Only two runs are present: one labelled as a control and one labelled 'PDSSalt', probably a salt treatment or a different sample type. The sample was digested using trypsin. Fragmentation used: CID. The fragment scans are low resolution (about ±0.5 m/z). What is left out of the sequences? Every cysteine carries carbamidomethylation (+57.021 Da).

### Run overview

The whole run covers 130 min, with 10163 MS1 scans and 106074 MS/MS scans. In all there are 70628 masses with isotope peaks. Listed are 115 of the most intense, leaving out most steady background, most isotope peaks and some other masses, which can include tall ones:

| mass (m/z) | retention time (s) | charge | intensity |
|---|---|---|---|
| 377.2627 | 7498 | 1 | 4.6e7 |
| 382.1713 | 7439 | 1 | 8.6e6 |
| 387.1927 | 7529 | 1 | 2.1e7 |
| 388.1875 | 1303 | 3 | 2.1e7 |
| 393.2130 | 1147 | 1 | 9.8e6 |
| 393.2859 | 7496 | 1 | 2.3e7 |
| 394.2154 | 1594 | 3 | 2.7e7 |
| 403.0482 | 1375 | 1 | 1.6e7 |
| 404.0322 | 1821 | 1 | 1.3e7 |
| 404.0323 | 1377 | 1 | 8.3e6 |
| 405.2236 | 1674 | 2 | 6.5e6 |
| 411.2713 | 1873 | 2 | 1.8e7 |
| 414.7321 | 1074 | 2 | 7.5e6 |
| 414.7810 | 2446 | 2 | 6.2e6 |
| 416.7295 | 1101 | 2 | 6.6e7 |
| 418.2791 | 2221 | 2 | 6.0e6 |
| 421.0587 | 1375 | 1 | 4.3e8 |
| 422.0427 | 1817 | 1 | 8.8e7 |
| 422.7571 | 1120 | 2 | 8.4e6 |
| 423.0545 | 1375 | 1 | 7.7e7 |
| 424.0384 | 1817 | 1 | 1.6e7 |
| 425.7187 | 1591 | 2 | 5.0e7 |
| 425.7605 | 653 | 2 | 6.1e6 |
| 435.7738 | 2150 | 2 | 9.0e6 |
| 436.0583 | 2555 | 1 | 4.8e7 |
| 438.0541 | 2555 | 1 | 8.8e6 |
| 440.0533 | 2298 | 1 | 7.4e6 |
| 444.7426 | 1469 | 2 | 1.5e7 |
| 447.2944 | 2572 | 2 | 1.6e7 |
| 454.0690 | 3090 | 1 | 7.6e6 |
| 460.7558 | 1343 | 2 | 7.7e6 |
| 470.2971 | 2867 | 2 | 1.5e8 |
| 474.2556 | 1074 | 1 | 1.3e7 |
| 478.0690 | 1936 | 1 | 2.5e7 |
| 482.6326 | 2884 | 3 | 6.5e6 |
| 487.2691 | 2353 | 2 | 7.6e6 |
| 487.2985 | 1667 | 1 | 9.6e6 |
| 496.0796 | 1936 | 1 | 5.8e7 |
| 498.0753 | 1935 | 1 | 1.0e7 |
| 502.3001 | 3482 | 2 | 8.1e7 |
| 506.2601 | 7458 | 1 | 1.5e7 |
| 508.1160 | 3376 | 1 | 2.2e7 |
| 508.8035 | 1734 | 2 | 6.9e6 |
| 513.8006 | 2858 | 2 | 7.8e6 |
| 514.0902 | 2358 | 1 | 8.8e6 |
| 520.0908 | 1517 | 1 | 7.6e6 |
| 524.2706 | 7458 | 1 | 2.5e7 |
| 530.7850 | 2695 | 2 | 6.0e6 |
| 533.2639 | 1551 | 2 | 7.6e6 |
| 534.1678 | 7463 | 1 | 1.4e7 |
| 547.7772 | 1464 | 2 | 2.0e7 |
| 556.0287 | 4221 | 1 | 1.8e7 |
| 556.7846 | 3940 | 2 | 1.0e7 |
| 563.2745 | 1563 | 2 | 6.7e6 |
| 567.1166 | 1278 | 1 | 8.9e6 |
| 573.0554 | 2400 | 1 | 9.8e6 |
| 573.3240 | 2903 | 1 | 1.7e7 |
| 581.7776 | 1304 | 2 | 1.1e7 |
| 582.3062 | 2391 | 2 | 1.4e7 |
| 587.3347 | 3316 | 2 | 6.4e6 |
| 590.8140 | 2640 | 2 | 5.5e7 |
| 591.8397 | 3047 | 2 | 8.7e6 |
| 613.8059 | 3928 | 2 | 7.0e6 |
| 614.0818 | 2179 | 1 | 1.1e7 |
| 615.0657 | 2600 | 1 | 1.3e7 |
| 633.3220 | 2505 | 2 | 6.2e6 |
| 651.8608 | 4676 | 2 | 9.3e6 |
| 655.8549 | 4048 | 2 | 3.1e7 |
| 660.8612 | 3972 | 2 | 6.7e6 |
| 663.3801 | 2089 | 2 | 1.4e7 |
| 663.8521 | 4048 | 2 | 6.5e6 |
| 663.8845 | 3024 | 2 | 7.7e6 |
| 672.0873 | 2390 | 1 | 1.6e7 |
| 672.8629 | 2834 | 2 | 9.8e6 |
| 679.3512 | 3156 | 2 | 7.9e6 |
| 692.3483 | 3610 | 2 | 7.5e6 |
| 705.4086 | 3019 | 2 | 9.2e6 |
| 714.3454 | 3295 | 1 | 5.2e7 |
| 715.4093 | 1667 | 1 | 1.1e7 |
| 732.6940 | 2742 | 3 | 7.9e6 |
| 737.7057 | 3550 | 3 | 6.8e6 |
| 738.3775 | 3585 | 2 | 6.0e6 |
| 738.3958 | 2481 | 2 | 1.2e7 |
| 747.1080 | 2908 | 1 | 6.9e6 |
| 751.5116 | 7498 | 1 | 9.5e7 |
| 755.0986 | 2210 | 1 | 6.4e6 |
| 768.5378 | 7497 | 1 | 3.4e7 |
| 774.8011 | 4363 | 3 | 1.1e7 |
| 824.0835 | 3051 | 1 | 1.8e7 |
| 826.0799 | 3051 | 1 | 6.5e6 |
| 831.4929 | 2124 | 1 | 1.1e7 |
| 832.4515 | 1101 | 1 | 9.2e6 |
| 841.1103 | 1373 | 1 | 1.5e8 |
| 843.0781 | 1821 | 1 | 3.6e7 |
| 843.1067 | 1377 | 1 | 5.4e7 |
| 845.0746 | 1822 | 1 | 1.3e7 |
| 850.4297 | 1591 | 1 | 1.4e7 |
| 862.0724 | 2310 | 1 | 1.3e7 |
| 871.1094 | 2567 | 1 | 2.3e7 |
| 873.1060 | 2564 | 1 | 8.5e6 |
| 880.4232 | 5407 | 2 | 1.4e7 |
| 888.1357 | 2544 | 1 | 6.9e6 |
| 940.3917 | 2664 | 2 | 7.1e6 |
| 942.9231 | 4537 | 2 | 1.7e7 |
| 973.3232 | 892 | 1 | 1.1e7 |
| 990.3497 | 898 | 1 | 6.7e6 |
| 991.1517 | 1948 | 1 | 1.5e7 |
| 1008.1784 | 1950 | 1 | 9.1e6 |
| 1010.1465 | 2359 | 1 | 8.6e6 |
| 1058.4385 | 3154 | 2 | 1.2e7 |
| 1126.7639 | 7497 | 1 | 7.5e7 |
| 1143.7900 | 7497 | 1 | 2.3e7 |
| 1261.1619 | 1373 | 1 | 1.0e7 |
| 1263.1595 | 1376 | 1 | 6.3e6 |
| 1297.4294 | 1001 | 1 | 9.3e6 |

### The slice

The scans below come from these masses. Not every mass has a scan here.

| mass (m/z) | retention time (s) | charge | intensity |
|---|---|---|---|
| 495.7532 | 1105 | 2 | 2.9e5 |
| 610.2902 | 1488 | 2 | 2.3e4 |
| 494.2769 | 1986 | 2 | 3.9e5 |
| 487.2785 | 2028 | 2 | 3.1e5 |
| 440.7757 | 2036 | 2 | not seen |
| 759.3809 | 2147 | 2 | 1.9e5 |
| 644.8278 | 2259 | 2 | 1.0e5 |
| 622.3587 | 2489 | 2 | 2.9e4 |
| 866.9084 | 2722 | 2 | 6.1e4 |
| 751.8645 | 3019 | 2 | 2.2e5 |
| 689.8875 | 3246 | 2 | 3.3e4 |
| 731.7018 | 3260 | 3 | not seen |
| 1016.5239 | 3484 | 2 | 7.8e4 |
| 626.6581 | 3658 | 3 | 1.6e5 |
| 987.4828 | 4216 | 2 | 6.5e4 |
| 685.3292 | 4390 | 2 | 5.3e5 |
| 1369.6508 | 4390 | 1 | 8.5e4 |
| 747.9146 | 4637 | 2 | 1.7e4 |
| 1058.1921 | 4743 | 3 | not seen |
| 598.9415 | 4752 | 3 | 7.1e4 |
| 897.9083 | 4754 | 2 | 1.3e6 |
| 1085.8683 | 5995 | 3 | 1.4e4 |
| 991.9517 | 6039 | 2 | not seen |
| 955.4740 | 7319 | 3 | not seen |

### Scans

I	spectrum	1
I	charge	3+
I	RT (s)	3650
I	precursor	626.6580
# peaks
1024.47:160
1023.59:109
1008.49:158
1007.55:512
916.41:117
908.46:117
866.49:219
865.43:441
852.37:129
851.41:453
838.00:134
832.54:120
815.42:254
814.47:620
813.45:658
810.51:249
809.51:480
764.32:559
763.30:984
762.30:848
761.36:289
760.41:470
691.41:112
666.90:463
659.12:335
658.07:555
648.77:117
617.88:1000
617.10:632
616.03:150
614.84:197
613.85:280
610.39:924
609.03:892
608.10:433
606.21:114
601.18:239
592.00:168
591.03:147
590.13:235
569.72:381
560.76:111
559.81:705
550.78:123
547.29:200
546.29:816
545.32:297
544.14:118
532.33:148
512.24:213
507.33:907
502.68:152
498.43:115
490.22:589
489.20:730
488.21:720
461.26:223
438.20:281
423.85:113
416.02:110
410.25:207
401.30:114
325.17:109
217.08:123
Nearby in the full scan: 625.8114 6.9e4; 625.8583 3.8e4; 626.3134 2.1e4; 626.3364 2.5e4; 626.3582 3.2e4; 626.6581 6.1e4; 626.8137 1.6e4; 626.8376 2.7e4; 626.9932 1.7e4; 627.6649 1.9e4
Likeliest peptide: SLDDHSPLPGVTLGDIGGK
Match confidence: 99%
Ion assignments: y5 489.20, y11-H2O++ 498.43, y11++ 507.33, y6 546.29, y6 iso1 547.29, b11-H2O++ 550.78, b11++ 559.81, b12++ 610.39, b13++ 666.90, y8 760.41, y8 iso1 761.36, b16++ 809.51, b17++ 838.00, b8 865.43, y10 916.41

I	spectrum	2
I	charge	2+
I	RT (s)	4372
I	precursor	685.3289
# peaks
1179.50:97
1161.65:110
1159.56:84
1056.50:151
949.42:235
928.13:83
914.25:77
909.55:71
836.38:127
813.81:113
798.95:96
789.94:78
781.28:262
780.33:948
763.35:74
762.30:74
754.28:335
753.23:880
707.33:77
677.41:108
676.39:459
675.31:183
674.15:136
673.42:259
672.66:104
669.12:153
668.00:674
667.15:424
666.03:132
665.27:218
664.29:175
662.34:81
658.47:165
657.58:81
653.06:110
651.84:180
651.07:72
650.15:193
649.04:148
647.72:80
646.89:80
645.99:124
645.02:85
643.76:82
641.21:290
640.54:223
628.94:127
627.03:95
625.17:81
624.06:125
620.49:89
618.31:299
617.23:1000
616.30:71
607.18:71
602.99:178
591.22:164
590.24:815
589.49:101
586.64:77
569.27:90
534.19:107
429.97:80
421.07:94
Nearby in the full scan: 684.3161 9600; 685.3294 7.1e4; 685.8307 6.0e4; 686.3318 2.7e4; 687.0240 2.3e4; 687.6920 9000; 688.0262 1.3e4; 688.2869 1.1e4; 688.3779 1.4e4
Likeliest peptide: DVVFEYPVTETA
Match confidence: 99%
Ion assignments: y4 421.07, b5 590.24, b5 iso1 591.22, y6 617.23, y6 iso1 618.31, precursor-H2O++ 676.39, b6 753.23, b6 iso1 754.28, y7-H2O 762.30, y7-NH3 763.35, y7 780.33, y7 iso1 781.28, y8 909.55, b8 949.42, y9 1056.50, b10 1179.50

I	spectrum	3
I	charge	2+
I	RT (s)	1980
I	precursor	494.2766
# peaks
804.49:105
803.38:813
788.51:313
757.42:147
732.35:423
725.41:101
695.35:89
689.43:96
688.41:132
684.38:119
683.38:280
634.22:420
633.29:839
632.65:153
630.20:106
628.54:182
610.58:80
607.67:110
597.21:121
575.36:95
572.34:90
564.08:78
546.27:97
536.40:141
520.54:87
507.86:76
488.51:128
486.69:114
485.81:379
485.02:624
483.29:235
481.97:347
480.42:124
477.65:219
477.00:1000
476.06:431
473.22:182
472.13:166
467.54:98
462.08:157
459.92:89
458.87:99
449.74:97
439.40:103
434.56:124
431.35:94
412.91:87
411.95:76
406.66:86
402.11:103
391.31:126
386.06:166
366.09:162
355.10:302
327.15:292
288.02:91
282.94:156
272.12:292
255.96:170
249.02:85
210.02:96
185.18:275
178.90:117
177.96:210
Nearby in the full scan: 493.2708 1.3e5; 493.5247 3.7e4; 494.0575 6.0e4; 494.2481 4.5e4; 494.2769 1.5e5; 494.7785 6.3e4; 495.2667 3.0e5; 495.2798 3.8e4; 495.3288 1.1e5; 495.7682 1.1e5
Likeliest peptide: LAAVSEEIR
Match confidence: 99%
Ion assignments: b2 185.18, b4 355.10, precursor-H2O++ 485.02, y4 546.27, y5 633.29, y5 iso1 634.22, y6 732.35, y7 803.38, y7 iso1 804.49

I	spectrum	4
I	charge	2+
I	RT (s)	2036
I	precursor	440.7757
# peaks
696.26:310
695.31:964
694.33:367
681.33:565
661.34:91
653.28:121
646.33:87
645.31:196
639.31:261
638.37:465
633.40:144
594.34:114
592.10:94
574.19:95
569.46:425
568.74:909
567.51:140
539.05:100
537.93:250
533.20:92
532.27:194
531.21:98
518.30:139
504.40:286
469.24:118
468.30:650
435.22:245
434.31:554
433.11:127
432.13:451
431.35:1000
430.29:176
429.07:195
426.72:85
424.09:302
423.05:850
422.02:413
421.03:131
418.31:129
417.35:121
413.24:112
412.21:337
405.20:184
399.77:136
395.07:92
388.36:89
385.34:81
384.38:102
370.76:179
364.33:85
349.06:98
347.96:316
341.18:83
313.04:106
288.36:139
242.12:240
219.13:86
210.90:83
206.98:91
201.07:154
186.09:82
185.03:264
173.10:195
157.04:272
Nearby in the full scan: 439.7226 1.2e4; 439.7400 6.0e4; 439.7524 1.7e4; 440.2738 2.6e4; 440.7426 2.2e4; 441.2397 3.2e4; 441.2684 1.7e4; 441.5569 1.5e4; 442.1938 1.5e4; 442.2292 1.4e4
Likeliest peptide: LQAVPVPR at M+1
Match confidence: 95%
Ion assignments: y1-H2O 157.04, b2 242.12, b3 313.04, b4 412.21, b4 iso1 413.24, precursor-H2O++ 431.35, y4 468.30, y4 iso1 469.24, y5 567.51, y6 638.37

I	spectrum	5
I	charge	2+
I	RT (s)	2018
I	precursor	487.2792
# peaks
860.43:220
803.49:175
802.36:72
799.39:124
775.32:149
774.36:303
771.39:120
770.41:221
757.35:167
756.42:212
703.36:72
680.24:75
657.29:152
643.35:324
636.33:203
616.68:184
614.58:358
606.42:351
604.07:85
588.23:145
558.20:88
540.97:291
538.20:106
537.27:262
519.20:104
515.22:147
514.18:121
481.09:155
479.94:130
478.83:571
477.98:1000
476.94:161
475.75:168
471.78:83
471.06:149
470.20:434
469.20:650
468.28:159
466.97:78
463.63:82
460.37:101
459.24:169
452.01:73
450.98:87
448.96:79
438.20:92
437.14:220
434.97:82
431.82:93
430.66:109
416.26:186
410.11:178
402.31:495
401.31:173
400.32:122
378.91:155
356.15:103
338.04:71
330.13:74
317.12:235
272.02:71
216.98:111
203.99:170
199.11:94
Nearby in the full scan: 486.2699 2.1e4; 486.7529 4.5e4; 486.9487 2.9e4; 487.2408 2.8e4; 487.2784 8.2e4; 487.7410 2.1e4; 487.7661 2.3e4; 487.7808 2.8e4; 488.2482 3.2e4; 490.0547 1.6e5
Likeliest peptide: LGCQVVLGK
Match confidence: 99%
Ion assignments: y2 203.99, y3 317.12, y7++ 402.31, y4 416.26, y8++ 430.66, b4 459.24, precursor-H2O++ 477.98, y5 515.22, b5 558.20, y6 643.35, b6 657.29, b7 770.41, b7 iso1 771.39, y7 803.49, y8 860.43

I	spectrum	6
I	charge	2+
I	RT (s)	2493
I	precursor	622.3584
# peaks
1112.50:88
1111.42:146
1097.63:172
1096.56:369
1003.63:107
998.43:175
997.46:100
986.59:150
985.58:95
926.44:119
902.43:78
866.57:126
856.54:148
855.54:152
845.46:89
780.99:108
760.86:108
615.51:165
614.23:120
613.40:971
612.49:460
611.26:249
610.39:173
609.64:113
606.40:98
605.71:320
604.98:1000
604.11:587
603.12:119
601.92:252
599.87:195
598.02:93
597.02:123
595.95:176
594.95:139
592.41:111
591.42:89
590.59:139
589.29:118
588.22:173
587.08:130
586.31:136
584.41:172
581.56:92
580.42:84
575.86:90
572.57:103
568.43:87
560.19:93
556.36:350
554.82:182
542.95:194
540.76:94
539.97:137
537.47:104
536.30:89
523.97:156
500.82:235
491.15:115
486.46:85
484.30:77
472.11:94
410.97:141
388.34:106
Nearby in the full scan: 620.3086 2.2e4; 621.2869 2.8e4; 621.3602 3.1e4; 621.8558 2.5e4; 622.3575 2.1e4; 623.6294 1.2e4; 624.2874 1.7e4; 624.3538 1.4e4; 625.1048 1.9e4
Likeliest peptide: SAVELQQVAAVK at M+1
Match confidence: 99%
Ion assignments: y4 388.34, y9-H2O++ 484.30, y10++ 542.95, b6-H2O 610.39, b6-NH3 611.26, precursor-H2O++ 612.49, y6 615.51, b8 855.54, b9 926.44, y9 985.58, b10 997.46, b11 1096.56, b11 iso1 1097.63

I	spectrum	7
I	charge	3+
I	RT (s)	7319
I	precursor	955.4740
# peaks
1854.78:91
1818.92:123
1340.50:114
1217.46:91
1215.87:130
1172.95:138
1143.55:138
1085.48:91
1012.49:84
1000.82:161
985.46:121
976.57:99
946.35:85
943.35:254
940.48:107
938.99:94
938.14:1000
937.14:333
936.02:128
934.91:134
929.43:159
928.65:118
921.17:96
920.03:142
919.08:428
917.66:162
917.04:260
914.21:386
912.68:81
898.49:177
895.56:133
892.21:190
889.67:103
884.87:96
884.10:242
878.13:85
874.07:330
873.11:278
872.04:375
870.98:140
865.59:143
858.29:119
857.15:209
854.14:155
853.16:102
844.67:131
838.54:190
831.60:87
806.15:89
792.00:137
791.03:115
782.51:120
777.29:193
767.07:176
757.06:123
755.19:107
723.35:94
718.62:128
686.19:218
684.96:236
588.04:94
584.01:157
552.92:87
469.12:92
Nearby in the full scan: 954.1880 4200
Likeliest peptide: no peptide assigned

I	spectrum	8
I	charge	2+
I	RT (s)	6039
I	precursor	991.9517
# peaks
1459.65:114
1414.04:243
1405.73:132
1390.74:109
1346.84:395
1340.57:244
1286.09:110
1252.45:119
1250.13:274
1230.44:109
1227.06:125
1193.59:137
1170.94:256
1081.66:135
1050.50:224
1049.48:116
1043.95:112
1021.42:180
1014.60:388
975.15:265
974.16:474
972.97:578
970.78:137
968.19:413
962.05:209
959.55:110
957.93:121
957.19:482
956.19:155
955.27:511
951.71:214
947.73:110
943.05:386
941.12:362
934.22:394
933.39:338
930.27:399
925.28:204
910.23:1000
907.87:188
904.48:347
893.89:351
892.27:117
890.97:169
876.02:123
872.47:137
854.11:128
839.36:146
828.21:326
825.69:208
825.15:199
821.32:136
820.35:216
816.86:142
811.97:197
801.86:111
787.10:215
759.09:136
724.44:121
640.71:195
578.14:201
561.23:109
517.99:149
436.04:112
Likeliest peptide: no reliable match

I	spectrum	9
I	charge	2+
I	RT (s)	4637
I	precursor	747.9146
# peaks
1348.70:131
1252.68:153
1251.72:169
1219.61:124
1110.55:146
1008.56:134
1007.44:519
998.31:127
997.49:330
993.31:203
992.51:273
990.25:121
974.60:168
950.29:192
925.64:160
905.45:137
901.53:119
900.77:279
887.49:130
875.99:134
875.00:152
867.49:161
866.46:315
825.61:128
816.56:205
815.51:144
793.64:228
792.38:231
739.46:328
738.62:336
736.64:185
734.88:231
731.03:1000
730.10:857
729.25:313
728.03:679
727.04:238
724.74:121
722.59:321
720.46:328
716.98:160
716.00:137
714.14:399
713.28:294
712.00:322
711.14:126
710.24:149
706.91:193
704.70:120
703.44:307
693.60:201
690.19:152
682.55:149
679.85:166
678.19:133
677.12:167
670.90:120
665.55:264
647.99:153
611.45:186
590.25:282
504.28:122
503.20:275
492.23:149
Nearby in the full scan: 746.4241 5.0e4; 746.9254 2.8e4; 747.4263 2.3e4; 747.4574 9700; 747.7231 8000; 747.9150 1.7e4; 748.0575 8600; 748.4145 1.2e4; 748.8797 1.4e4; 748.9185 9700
Likeliest peptide: IATVLMYLSNIEK
Match confidence: 99%
Ion assignments: y4 503.20, y4 iso1 504.28, y5 590.25, y6 703.44, precursor-H2O++ 738.62, b7 792.38, y7 866.46, y7 iso1 867.49, b8-H2O 887.49, b8 905.45, b9 992.51, b9 iso1 993.31, y8 997.49, y8 iso1 998.31, y9 1110.55, b11 1219.61, b12 1348.70

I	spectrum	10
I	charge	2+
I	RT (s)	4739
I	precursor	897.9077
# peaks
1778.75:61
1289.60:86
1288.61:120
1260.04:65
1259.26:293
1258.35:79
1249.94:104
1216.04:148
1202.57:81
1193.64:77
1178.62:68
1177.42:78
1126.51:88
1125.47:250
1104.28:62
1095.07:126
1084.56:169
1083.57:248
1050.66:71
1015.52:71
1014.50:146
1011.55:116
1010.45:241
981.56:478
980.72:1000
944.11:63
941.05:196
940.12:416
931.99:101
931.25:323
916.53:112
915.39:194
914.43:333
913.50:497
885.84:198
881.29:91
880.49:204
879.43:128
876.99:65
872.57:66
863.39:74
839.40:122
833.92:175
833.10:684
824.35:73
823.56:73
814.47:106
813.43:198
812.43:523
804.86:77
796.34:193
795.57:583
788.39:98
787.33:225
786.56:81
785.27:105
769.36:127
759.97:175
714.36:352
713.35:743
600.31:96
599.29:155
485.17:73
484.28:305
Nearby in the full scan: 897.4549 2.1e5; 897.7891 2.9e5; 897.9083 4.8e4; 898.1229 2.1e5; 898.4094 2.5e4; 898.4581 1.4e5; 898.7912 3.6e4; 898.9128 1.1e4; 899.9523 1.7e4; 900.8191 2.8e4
Likeliest peptide: YDDLYDPYFDLDIK
Match confidence: 90%
Ion assignments: b6 785.27, y7 913.50, y7 iso1 914.43, y8 1010.45, y8 iso1 1011.55, y9 1125.47, y9 iso1 1126.51, y10 1288.61, y10 iso1 1289.60

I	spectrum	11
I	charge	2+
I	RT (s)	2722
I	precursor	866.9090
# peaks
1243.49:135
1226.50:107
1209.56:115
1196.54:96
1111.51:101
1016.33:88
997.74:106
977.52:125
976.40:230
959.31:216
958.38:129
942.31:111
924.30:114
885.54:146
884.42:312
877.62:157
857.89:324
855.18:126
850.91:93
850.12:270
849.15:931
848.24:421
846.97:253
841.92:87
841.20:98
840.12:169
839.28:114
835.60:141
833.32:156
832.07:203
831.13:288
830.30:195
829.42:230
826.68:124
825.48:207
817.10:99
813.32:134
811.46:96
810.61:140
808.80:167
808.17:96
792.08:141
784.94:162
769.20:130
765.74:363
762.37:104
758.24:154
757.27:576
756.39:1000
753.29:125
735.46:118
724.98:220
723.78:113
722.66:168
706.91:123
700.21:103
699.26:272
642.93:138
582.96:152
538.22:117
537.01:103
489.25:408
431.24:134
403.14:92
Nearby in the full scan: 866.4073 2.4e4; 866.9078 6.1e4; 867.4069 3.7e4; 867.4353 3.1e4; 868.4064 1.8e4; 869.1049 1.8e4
Likeliest peptide: DSSGNCNLQGPIGGSIR at M+1
Match confidence: 99%
Ion assignments: y5 489.25, y7 699.26, y7 iso1 700.21, y8 756.39, y8 iso1 757.27, y15++ 765.74, y16++ 808.80, b8 848.24, precursor-H2O++ 857.89, y9 884.42, y9 iso1 885.54, b9-H2O 958.38, b9-NH3 959.31, b9 976.40, b9 iso1 977.52, b10-NH3 1016.33, y11 1111.51, b12-NH3 1226.50, b12 1243.49

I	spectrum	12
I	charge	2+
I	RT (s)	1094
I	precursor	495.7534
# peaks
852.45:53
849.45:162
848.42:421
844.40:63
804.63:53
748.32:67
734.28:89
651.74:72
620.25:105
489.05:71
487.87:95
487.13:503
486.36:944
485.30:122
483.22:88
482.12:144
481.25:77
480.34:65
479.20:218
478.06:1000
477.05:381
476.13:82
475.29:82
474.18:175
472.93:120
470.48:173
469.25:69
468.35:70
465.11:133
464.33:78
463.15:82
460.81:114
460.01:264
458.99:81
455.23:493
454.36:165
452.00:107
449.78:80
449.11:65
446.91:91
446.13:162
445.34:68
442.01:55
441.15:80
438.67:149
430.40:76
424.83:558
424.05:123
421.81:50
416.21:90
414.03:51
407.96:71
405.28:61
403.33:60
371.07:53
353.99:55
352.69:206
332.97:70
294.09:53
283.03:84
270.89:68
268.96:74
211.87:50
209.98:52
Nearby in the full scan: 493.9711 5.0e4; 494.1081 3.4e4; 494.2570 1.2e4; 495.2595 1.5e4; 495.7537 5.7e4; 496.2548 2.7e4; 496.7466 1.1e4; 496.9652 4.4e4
Likeliest peptide: AAGGNQPTFK
Match confidence: 99%
Ion assignments: y2 294.09, b5 371.07, y8++ 424.83, y4-H2O 474.18, b6-H2O 481.25, b6-NH3 482.12, precursor-H2O++ 486.36, y5 620.25, y6 734.28, b9 844.40, y8 848.42, y8 iso1 849.45

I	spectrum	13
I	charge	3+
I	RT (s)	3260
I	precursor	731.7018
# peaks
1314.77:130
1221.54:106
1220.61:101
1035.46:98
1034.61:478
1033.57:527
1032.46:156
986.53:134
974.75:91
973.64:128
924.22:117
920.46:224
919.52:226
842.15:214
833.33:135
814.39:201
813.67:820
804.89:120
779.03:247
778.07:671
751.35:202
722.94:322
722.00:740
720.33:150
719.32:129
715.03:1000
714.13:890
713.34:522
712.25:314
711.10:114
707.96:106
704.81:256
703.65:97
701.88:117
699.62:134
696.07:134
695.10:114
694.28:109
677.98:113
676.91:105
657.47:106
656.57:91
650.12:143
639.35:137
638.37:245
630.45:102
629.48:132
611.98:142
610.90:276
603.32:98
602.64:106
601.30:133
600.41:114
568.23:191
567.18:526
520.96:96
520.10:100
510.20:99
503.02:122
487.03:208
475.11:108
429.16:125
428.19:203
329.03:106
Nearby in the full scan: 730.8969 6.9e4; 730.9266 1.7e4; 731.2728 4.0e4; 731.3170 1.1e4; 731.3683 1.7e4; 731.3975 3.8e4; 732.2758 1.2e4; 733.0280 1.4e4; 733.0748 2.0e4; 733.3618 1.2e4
Likeliest peptide: WAHPAPLAQPDDAALAGYTAR at M+1
Match confidence: 85%
Ion assignments: b9++ 487.03, y4 510.20, y5 567.18, y5 iso1 568.23, y12++ 610.90, y6 638.37, b12++ 650.12, b13-H2O++ 676.91, b14-H2O++ 712.25, y7 751.35, b15++ 778.07, b16++ 813.67, b17++ or y17-H2O++ 842.15, y12 1220.61

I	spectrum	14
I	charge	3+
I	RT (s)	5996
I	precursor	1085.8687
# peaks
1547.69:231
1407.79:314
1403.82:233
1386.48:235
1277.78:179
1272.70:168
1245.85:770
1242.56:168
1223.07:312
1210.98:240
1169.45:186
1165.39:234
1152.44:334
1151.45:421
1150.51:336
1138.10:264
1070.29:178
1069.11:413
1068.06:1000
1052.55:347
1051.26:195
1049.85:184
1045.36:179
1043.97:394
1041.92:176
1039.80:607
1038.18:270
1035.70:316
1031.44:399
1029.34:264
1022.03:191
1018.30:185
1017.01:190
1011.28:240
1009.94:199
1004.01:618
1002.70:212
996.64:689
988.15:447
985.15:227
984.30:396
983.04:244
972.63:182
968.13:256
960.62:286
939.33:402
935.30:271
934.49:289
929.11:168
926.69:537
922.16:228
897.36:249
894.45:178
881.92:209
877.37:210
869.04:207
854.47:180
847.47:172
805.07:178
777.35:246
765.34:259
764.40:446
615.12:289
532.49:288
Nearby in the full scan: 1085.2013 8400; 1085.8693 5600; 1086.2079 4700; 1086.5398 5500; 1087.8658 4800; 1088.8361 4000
Likeliest peptide: LAGFTPFLSAVDALNQCNAISEGIMTDELR at M+2
Match confidence: 80%
Other candidates: LAGFTPFLSAVDALN[Deamidated]QCNAISEGIMTDELR at M+1 5%
The extra dalton could be deamidation or an isotope peak.
Ion assignments (top candidate): y6 764.40, y6 iso1 765.34, y14++ 805.07, b8 847.47, y15++ 869.04, y7 877.37, b17-H2O++ 894.45, y8 or b9 934.49, b18++ 960.62, y18++ 1018.30, b20++ 1052.55, y10 1150.51, b24++ 1245.85, b13-H2O 1272.70, b14 1403.82

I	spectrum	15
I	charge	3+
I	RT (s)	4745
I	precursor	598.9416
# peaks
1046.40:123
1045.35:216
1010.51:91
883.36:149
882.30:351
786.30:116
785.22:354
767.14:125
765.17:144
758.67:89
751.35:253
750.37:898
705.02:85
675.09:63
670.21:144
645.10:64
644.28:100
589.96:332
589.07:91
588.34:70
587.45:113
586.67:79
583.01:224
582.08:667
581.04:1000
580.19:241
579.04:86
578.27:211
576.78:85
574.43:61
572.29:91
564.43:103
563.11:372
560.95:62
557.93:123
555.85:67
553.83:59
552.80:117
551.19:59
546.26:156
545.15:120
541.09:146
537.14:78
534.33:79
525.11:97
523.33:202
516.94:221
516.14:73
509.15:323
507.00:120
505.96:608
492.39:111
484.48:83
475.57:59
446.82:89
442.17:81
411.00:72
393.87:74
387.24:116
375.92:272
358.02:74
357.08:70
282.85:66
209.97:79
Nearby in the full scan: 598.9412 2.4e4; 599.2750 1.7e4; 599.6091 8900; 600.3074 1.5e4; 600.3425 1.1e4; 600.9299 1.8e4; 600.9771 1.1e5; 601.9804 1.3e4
Likeliest peptide: YDDLYDPYFDLDIK
Match confidence: 99%
Ion assignments: y3-H2O 357.08, b7++ 442.17, y8++ 505.96, b8++ 523.33, y9++ 563.11, b5 670.21, y6 750.37, y6 iso1 751.35, y12++ 758.67, b6-H2O 767.14, b6 785.22, b6 iso1 786.30, b7 882.30, b7 iso1 883.36, y8 1010.51, b8 1045.35, b8 iso1 1046.40

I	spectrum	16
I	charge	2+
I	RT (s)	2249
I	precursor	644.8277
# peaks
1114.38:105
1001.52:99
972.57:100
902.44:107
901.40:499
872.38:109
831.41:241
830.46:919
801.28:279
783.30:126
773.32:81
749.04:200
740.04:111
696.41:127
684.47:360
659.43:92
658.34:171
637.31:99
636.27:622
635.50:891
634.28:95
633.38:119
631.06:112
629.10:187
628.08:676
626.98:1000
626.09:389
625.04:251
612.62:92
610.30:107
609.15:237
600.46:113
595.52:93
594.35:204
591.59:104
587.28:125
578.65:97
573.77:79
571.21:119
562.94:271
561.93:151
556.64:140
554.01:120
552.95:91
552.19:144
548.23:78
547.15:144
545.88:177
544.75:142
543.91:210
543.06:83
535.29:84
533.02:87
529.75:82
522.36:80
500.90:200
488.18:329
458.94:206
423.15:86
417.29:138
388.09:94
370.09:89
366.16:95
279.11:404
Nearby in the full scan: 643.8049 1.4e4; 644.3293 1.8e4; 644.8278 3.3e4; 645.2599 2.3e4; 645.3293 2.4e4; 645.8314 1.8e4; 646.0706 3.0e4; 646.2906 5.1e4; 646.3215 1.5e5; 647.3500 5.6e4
Likeliest peptide: ASSAAAGDAVAELR
Match confidence: 99%
Ion assignments: b5-H2O 370.09, b5 388.09, y3 417.29, y4 488.18, y11++ 522.36, y5 587.28, precursor-H2O++ 635.50, y6 658.34, y6 iso1 659.43, y7 773.32, b10-H2O 783.30, b10 801.28, y8 830.46, y8 iso1 831.41, b11 872.38, y9 901.40, y9 iso1 902.44, y10 972.57, b12 1001.52, b13 1114.38

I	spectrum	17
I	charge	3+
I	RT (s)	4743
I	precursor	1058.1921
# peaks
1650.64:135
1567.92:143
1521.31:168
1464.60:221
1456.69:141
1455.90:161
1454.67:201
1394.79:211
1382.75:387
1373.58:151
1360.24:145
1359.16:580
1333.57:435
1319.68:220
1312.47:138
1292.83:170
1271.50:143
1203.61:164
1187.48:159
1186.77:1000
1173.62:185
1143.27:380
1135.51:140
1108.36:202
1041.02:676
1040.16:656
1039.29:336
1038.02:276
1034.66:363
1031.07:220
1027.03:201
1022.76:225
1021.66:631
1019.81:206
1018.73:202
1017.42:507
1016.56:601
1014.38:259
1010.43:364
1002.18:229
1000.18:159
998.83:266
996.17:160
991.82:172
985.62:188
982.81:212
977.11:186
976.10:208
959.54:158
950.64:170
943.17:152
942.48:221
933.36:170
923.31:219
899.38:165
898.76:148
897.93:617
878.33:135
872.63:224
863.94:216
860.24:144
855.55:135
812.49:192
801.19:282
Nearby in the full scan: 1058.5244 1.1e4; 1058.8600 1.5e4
Likeliest peptide: VAVDAPTFSPNPESSNIQDPEVDALAVYVK
Match confidence: 85%
Ion assignments: b17++ 863.94, y8 878.33, y9-H2O 959.54, b19++ or b10 985.62, y21++ 1143.27, y22++ 1186.77, y11 1203.61, b26++ 1333.57, y25++ 1359.16, b27++ 1382.75, y26++ or b14-H2O 1394.79

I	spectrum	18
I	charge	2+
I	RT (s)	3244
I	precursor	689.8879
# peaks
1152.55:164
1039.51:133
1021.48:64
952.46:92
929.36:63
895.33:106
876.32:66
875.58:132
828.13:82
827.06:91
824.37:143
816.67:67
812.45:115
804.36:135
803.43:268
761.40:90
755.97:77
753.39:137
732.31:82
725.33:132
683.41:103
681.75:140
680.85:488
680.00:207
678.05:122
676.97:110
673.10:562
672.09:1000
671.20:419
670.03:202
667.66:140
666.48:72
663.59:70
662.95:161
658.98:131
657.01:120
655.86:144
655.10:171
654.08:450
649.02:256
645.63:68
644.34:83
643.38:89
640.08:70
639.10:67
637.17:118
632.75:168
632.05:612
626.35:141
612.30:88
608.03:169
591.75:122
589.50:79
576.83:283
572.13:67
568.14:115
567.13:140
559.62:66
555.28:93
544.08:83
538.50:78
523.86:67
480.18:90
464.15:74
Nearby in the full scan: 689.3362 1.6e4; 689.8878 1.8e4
Likeliest peptide: IILSGAAVSSSFAR
Match confidence: 99%
Ion assignments: y4 480.18, b6 555.28, y5 567.13, y12++ 576.83, b7 626.35, y6 654.08, y6 iso1 655.10, precursor-H2O++ 680.85, b8 725.33, y7 753.39, b9 812.45, y8 824.37, y9 895.33, y10 952.46, y11-H2O 1021.48, y11 1039.51, y12 1152.55

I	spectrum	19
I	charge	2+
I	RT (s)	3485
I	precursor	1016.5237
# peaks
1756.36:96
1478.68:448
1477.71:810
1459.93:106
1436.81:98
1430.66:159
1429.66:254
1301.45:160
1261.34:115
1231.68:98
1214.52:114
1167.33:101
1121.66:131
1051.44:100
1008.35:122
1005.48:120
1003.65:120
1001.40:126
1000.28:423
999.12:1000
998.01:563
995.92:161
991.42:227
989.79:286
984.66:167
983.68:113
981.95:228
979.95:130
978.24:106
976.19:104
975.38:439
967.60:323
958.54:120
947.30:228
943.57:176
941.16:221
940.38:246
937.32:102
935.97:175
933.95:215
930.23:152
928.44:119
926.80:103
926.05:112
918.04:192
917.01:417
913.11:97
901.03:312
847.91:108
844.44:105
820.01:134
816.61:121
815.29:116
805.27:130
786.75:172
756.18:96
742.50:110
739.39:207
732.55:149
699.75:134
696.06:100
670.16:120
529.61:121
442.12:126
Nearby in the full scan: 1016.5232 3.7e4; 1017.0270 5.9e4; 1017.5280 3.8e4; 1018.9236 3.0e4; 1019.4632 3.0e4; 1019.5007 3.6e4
Likeliest peptide: SGSPLIPLSEYREPEVMK
Match confidence: 90%
Ion assignments: b5 442.12, y6 732.55, y12++ 739.39, y15++ 901.03, b17++ 943.57, y8 1051.44, b13 1429.66, b13 iso1 1430.66, y12 1477.71, y12 iso1 1478.68

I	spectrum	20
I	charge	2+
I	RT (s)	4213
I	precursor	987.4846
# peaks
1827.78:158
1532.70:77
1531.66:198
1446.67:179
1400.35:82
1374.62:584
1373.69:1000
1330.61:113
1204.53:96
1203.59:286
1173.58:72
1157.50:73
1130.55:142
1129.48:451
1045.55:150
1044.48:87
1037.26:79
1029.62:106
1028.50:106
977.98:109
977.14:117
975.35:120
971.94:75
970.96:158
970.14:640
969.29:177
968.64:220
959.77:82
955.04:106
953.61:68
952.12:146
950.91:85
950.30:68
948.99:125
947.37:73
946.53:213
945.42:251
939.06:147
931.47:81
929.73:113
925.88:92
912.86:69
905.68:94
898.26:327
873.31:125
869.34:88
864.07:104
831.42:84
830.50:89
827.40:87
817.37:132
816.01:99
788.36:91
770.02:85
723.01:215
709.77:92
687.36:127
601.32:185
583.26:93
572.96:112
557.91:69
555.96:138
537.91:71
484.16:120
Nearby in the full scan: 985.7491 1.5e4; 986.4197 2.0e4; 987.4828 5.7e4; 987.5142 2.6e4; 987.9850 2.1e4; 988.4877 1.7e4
Likeliest peptide: DIDVSAPFPTNQWQEVK
Match confidence: 99%
Ion assignments: b6-H2O 583.26, b6 601.32, y11++ 687.36, y12++ 723.01, y14++ 816.01, y6 817.37, b8-H2O 827.40, y15++ 873.31, y7 931.47, y9 1129.48, y9 iso1 1130.55, b11 1157.50, y11 1373.69, y11 iso1 1374.62, y13 1531.66, y13 iso1 1532.70, b16 1827.78

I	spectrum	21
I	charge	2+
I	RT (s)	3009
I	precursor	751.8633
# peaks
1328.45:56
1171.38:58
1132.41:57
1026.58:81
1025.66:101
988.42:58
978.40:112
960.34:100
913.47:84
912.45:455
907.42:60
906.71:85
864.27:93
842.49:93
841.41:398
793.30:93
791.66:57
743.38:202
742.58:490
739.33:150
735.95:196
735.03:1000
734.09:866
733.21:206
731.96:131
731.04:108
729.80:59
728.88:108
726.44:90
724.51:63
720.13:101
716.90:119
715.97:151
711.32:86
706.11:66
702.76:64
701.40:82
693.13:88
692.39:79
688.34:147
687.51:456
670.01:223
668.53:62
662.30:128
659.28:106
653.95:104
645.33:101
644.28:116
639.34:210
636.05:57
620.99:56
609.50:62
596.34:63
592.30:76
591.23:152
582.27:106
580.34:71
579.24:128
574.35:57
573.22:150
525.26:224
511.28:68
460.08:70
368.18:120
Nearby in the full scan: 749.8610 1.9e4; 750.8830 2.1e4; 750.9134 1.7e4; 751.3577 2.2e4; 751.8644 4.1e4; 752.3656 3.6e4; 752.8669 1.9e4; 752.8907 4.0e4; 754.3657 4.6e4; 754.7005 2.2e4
Likeliest peptide: SGFDALASDGGPGPVR
Match confidence: 99%
Ion assignments: b5-H2O 460.08, y5 525.26, b6-H2O 573.22, b6-H2O iso1 574.35, y6 582.27, b6 591.23, b6 iso1 592.30, y7 639.34, b7-H2O 644.28, b7 662.30, precursor-H2O++ 742.58, y9 841.41, y9 iso1 842.49, b9 864.27, y10 912.45, y10 iso1 913.47, b11-H2O 960.34, b11 978.40, y11 1025.66, y11 iso1 1026.58, b13 1132.41, b15 1328.45

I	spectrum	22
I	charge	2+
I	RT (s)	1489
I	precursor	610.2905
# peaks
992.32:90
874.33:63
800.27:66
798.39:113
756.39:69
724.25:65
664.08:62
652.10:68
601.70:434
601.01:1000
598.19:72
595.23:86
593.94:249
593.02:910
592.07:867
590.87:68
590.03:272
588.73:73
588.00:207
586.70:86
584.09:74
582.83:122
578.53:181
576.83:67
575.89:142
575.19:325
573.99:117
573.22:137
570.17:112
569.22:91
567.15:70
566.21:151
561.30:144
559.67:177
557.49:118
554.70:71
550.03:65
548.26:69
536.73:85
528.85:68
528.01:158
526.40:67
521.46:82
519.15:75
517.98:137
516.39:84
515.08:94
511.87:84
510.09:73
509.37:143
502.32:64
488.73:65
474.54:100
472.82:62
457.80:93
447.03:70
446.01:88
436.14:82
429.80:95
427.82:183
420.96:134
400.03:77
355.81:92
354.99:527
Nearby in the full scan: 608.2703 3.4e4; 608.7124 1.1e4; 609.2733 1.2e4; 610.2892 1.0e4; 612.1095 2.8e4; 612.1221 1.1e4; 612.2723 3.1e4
Likeliest peptide: QGCADLGAAAASK
Match confidence: 90%
Ion assignments: b4-NH3 400.03, b5-NH3 515.08, y7 575.19, precursor-H2O++ 601.01, b8-NH3 756.39, y10 874.33

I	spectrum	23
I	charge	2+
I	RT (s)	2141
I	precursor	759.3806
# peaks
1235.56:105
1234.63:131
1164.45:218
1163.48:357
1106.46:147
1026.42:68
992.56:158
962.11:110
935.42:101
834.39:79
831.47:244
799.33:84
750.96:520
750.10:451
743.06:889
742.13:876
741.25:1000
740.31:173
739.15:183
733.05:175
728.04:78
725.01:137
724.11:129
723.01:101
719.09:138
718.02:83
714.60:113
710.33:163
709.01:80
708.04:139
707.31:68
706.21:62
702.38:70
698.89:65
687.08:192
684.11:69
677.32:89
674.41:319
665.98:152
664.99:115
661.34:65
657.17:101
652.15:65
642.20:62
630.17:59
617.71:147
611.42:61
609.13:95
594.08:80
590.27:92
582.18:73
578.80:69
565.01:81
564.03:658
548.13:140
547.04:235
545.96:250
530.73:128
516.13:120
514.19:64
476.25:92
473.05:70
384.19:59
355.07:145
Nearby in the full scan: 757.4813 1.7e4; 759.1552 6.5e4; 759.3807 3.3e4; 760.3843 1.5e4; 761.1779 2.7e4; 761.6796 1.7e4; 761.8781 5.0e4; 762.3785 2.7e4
Likeliest peptide: VAIAGNGTDENSLTR
Match confidence: 99%
Ion assignments: b4 355.07, a5 384.19, y4 476.25, y11++ 582.18, y5 590.27, y12++ 617.71, y13++ 674.41, y6-NH3 702.38, y6 719.09, precursor-H2O++ 750.10, b9 799.33, y7 834.39, y8 935.42, y9 992.56, y10 1106.46, y11 1163.48, y11 iso1 1164.45, y12 1234.63, y12 iso1 1235.56

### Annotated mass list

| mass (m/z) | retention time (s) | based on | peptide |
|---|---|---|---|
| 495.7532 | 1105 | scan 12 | AAGGNQPTFK |
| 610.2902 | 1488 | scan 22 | QGCADLGAAAASK |
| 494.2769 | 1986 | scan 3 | LAAVSEEIR |
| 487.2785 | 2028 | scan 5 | LGCQVVLGK |
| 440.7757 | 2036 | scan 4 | LQAVPVPR at M+1 |
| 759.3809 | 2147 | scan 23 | VAIAGNGTDENSLTR |
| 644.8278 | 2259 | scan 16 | ASSAAAGDAVAELR |
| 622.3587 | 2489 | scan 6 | SAVELQQVAAVK at M+1 |
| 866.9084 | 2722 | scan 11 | DSSGNCNLQGPIGGSIR at M+1 |
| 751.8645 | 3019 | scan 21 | SGFDALASDGGPGPVR |
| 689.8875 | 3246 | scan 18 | IILSGAAVSSSFAR |
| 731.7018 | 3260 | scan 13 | WAHPAPLAQPDDAALAGYTAR at M+1 |
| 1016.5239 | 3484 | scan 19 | SGSPLIPLSEYREPEVMK |
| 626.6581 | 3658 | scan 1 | SLDDHSPLPGVTLGDIGGK |
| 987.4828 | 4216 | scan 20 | DIDVSAPFPTNQWQEVK |
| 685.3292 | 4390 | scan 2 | DVVFEYPVTETA |
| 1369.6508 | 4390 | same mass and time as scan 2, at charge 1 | DVVFEYPVTETA |
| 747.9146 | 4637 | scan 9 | IATVLMYLSNIEK |
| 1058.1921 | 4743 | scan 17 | VAVDAPTFSPNPESSNIQDPEVDALAVYVK |
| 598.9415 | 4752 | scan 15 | YDDLYDPYFDLDIK |
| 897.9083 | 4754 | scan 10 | YDDLYDPYFDLDIK |
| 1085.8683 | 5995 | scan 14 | LAGFTPFLSAVDALNQCNAISEGIMTDELR at M+2 (uncertain) |
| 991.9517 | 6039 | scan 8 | not assigned |
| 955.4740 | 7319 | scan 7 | not assigned |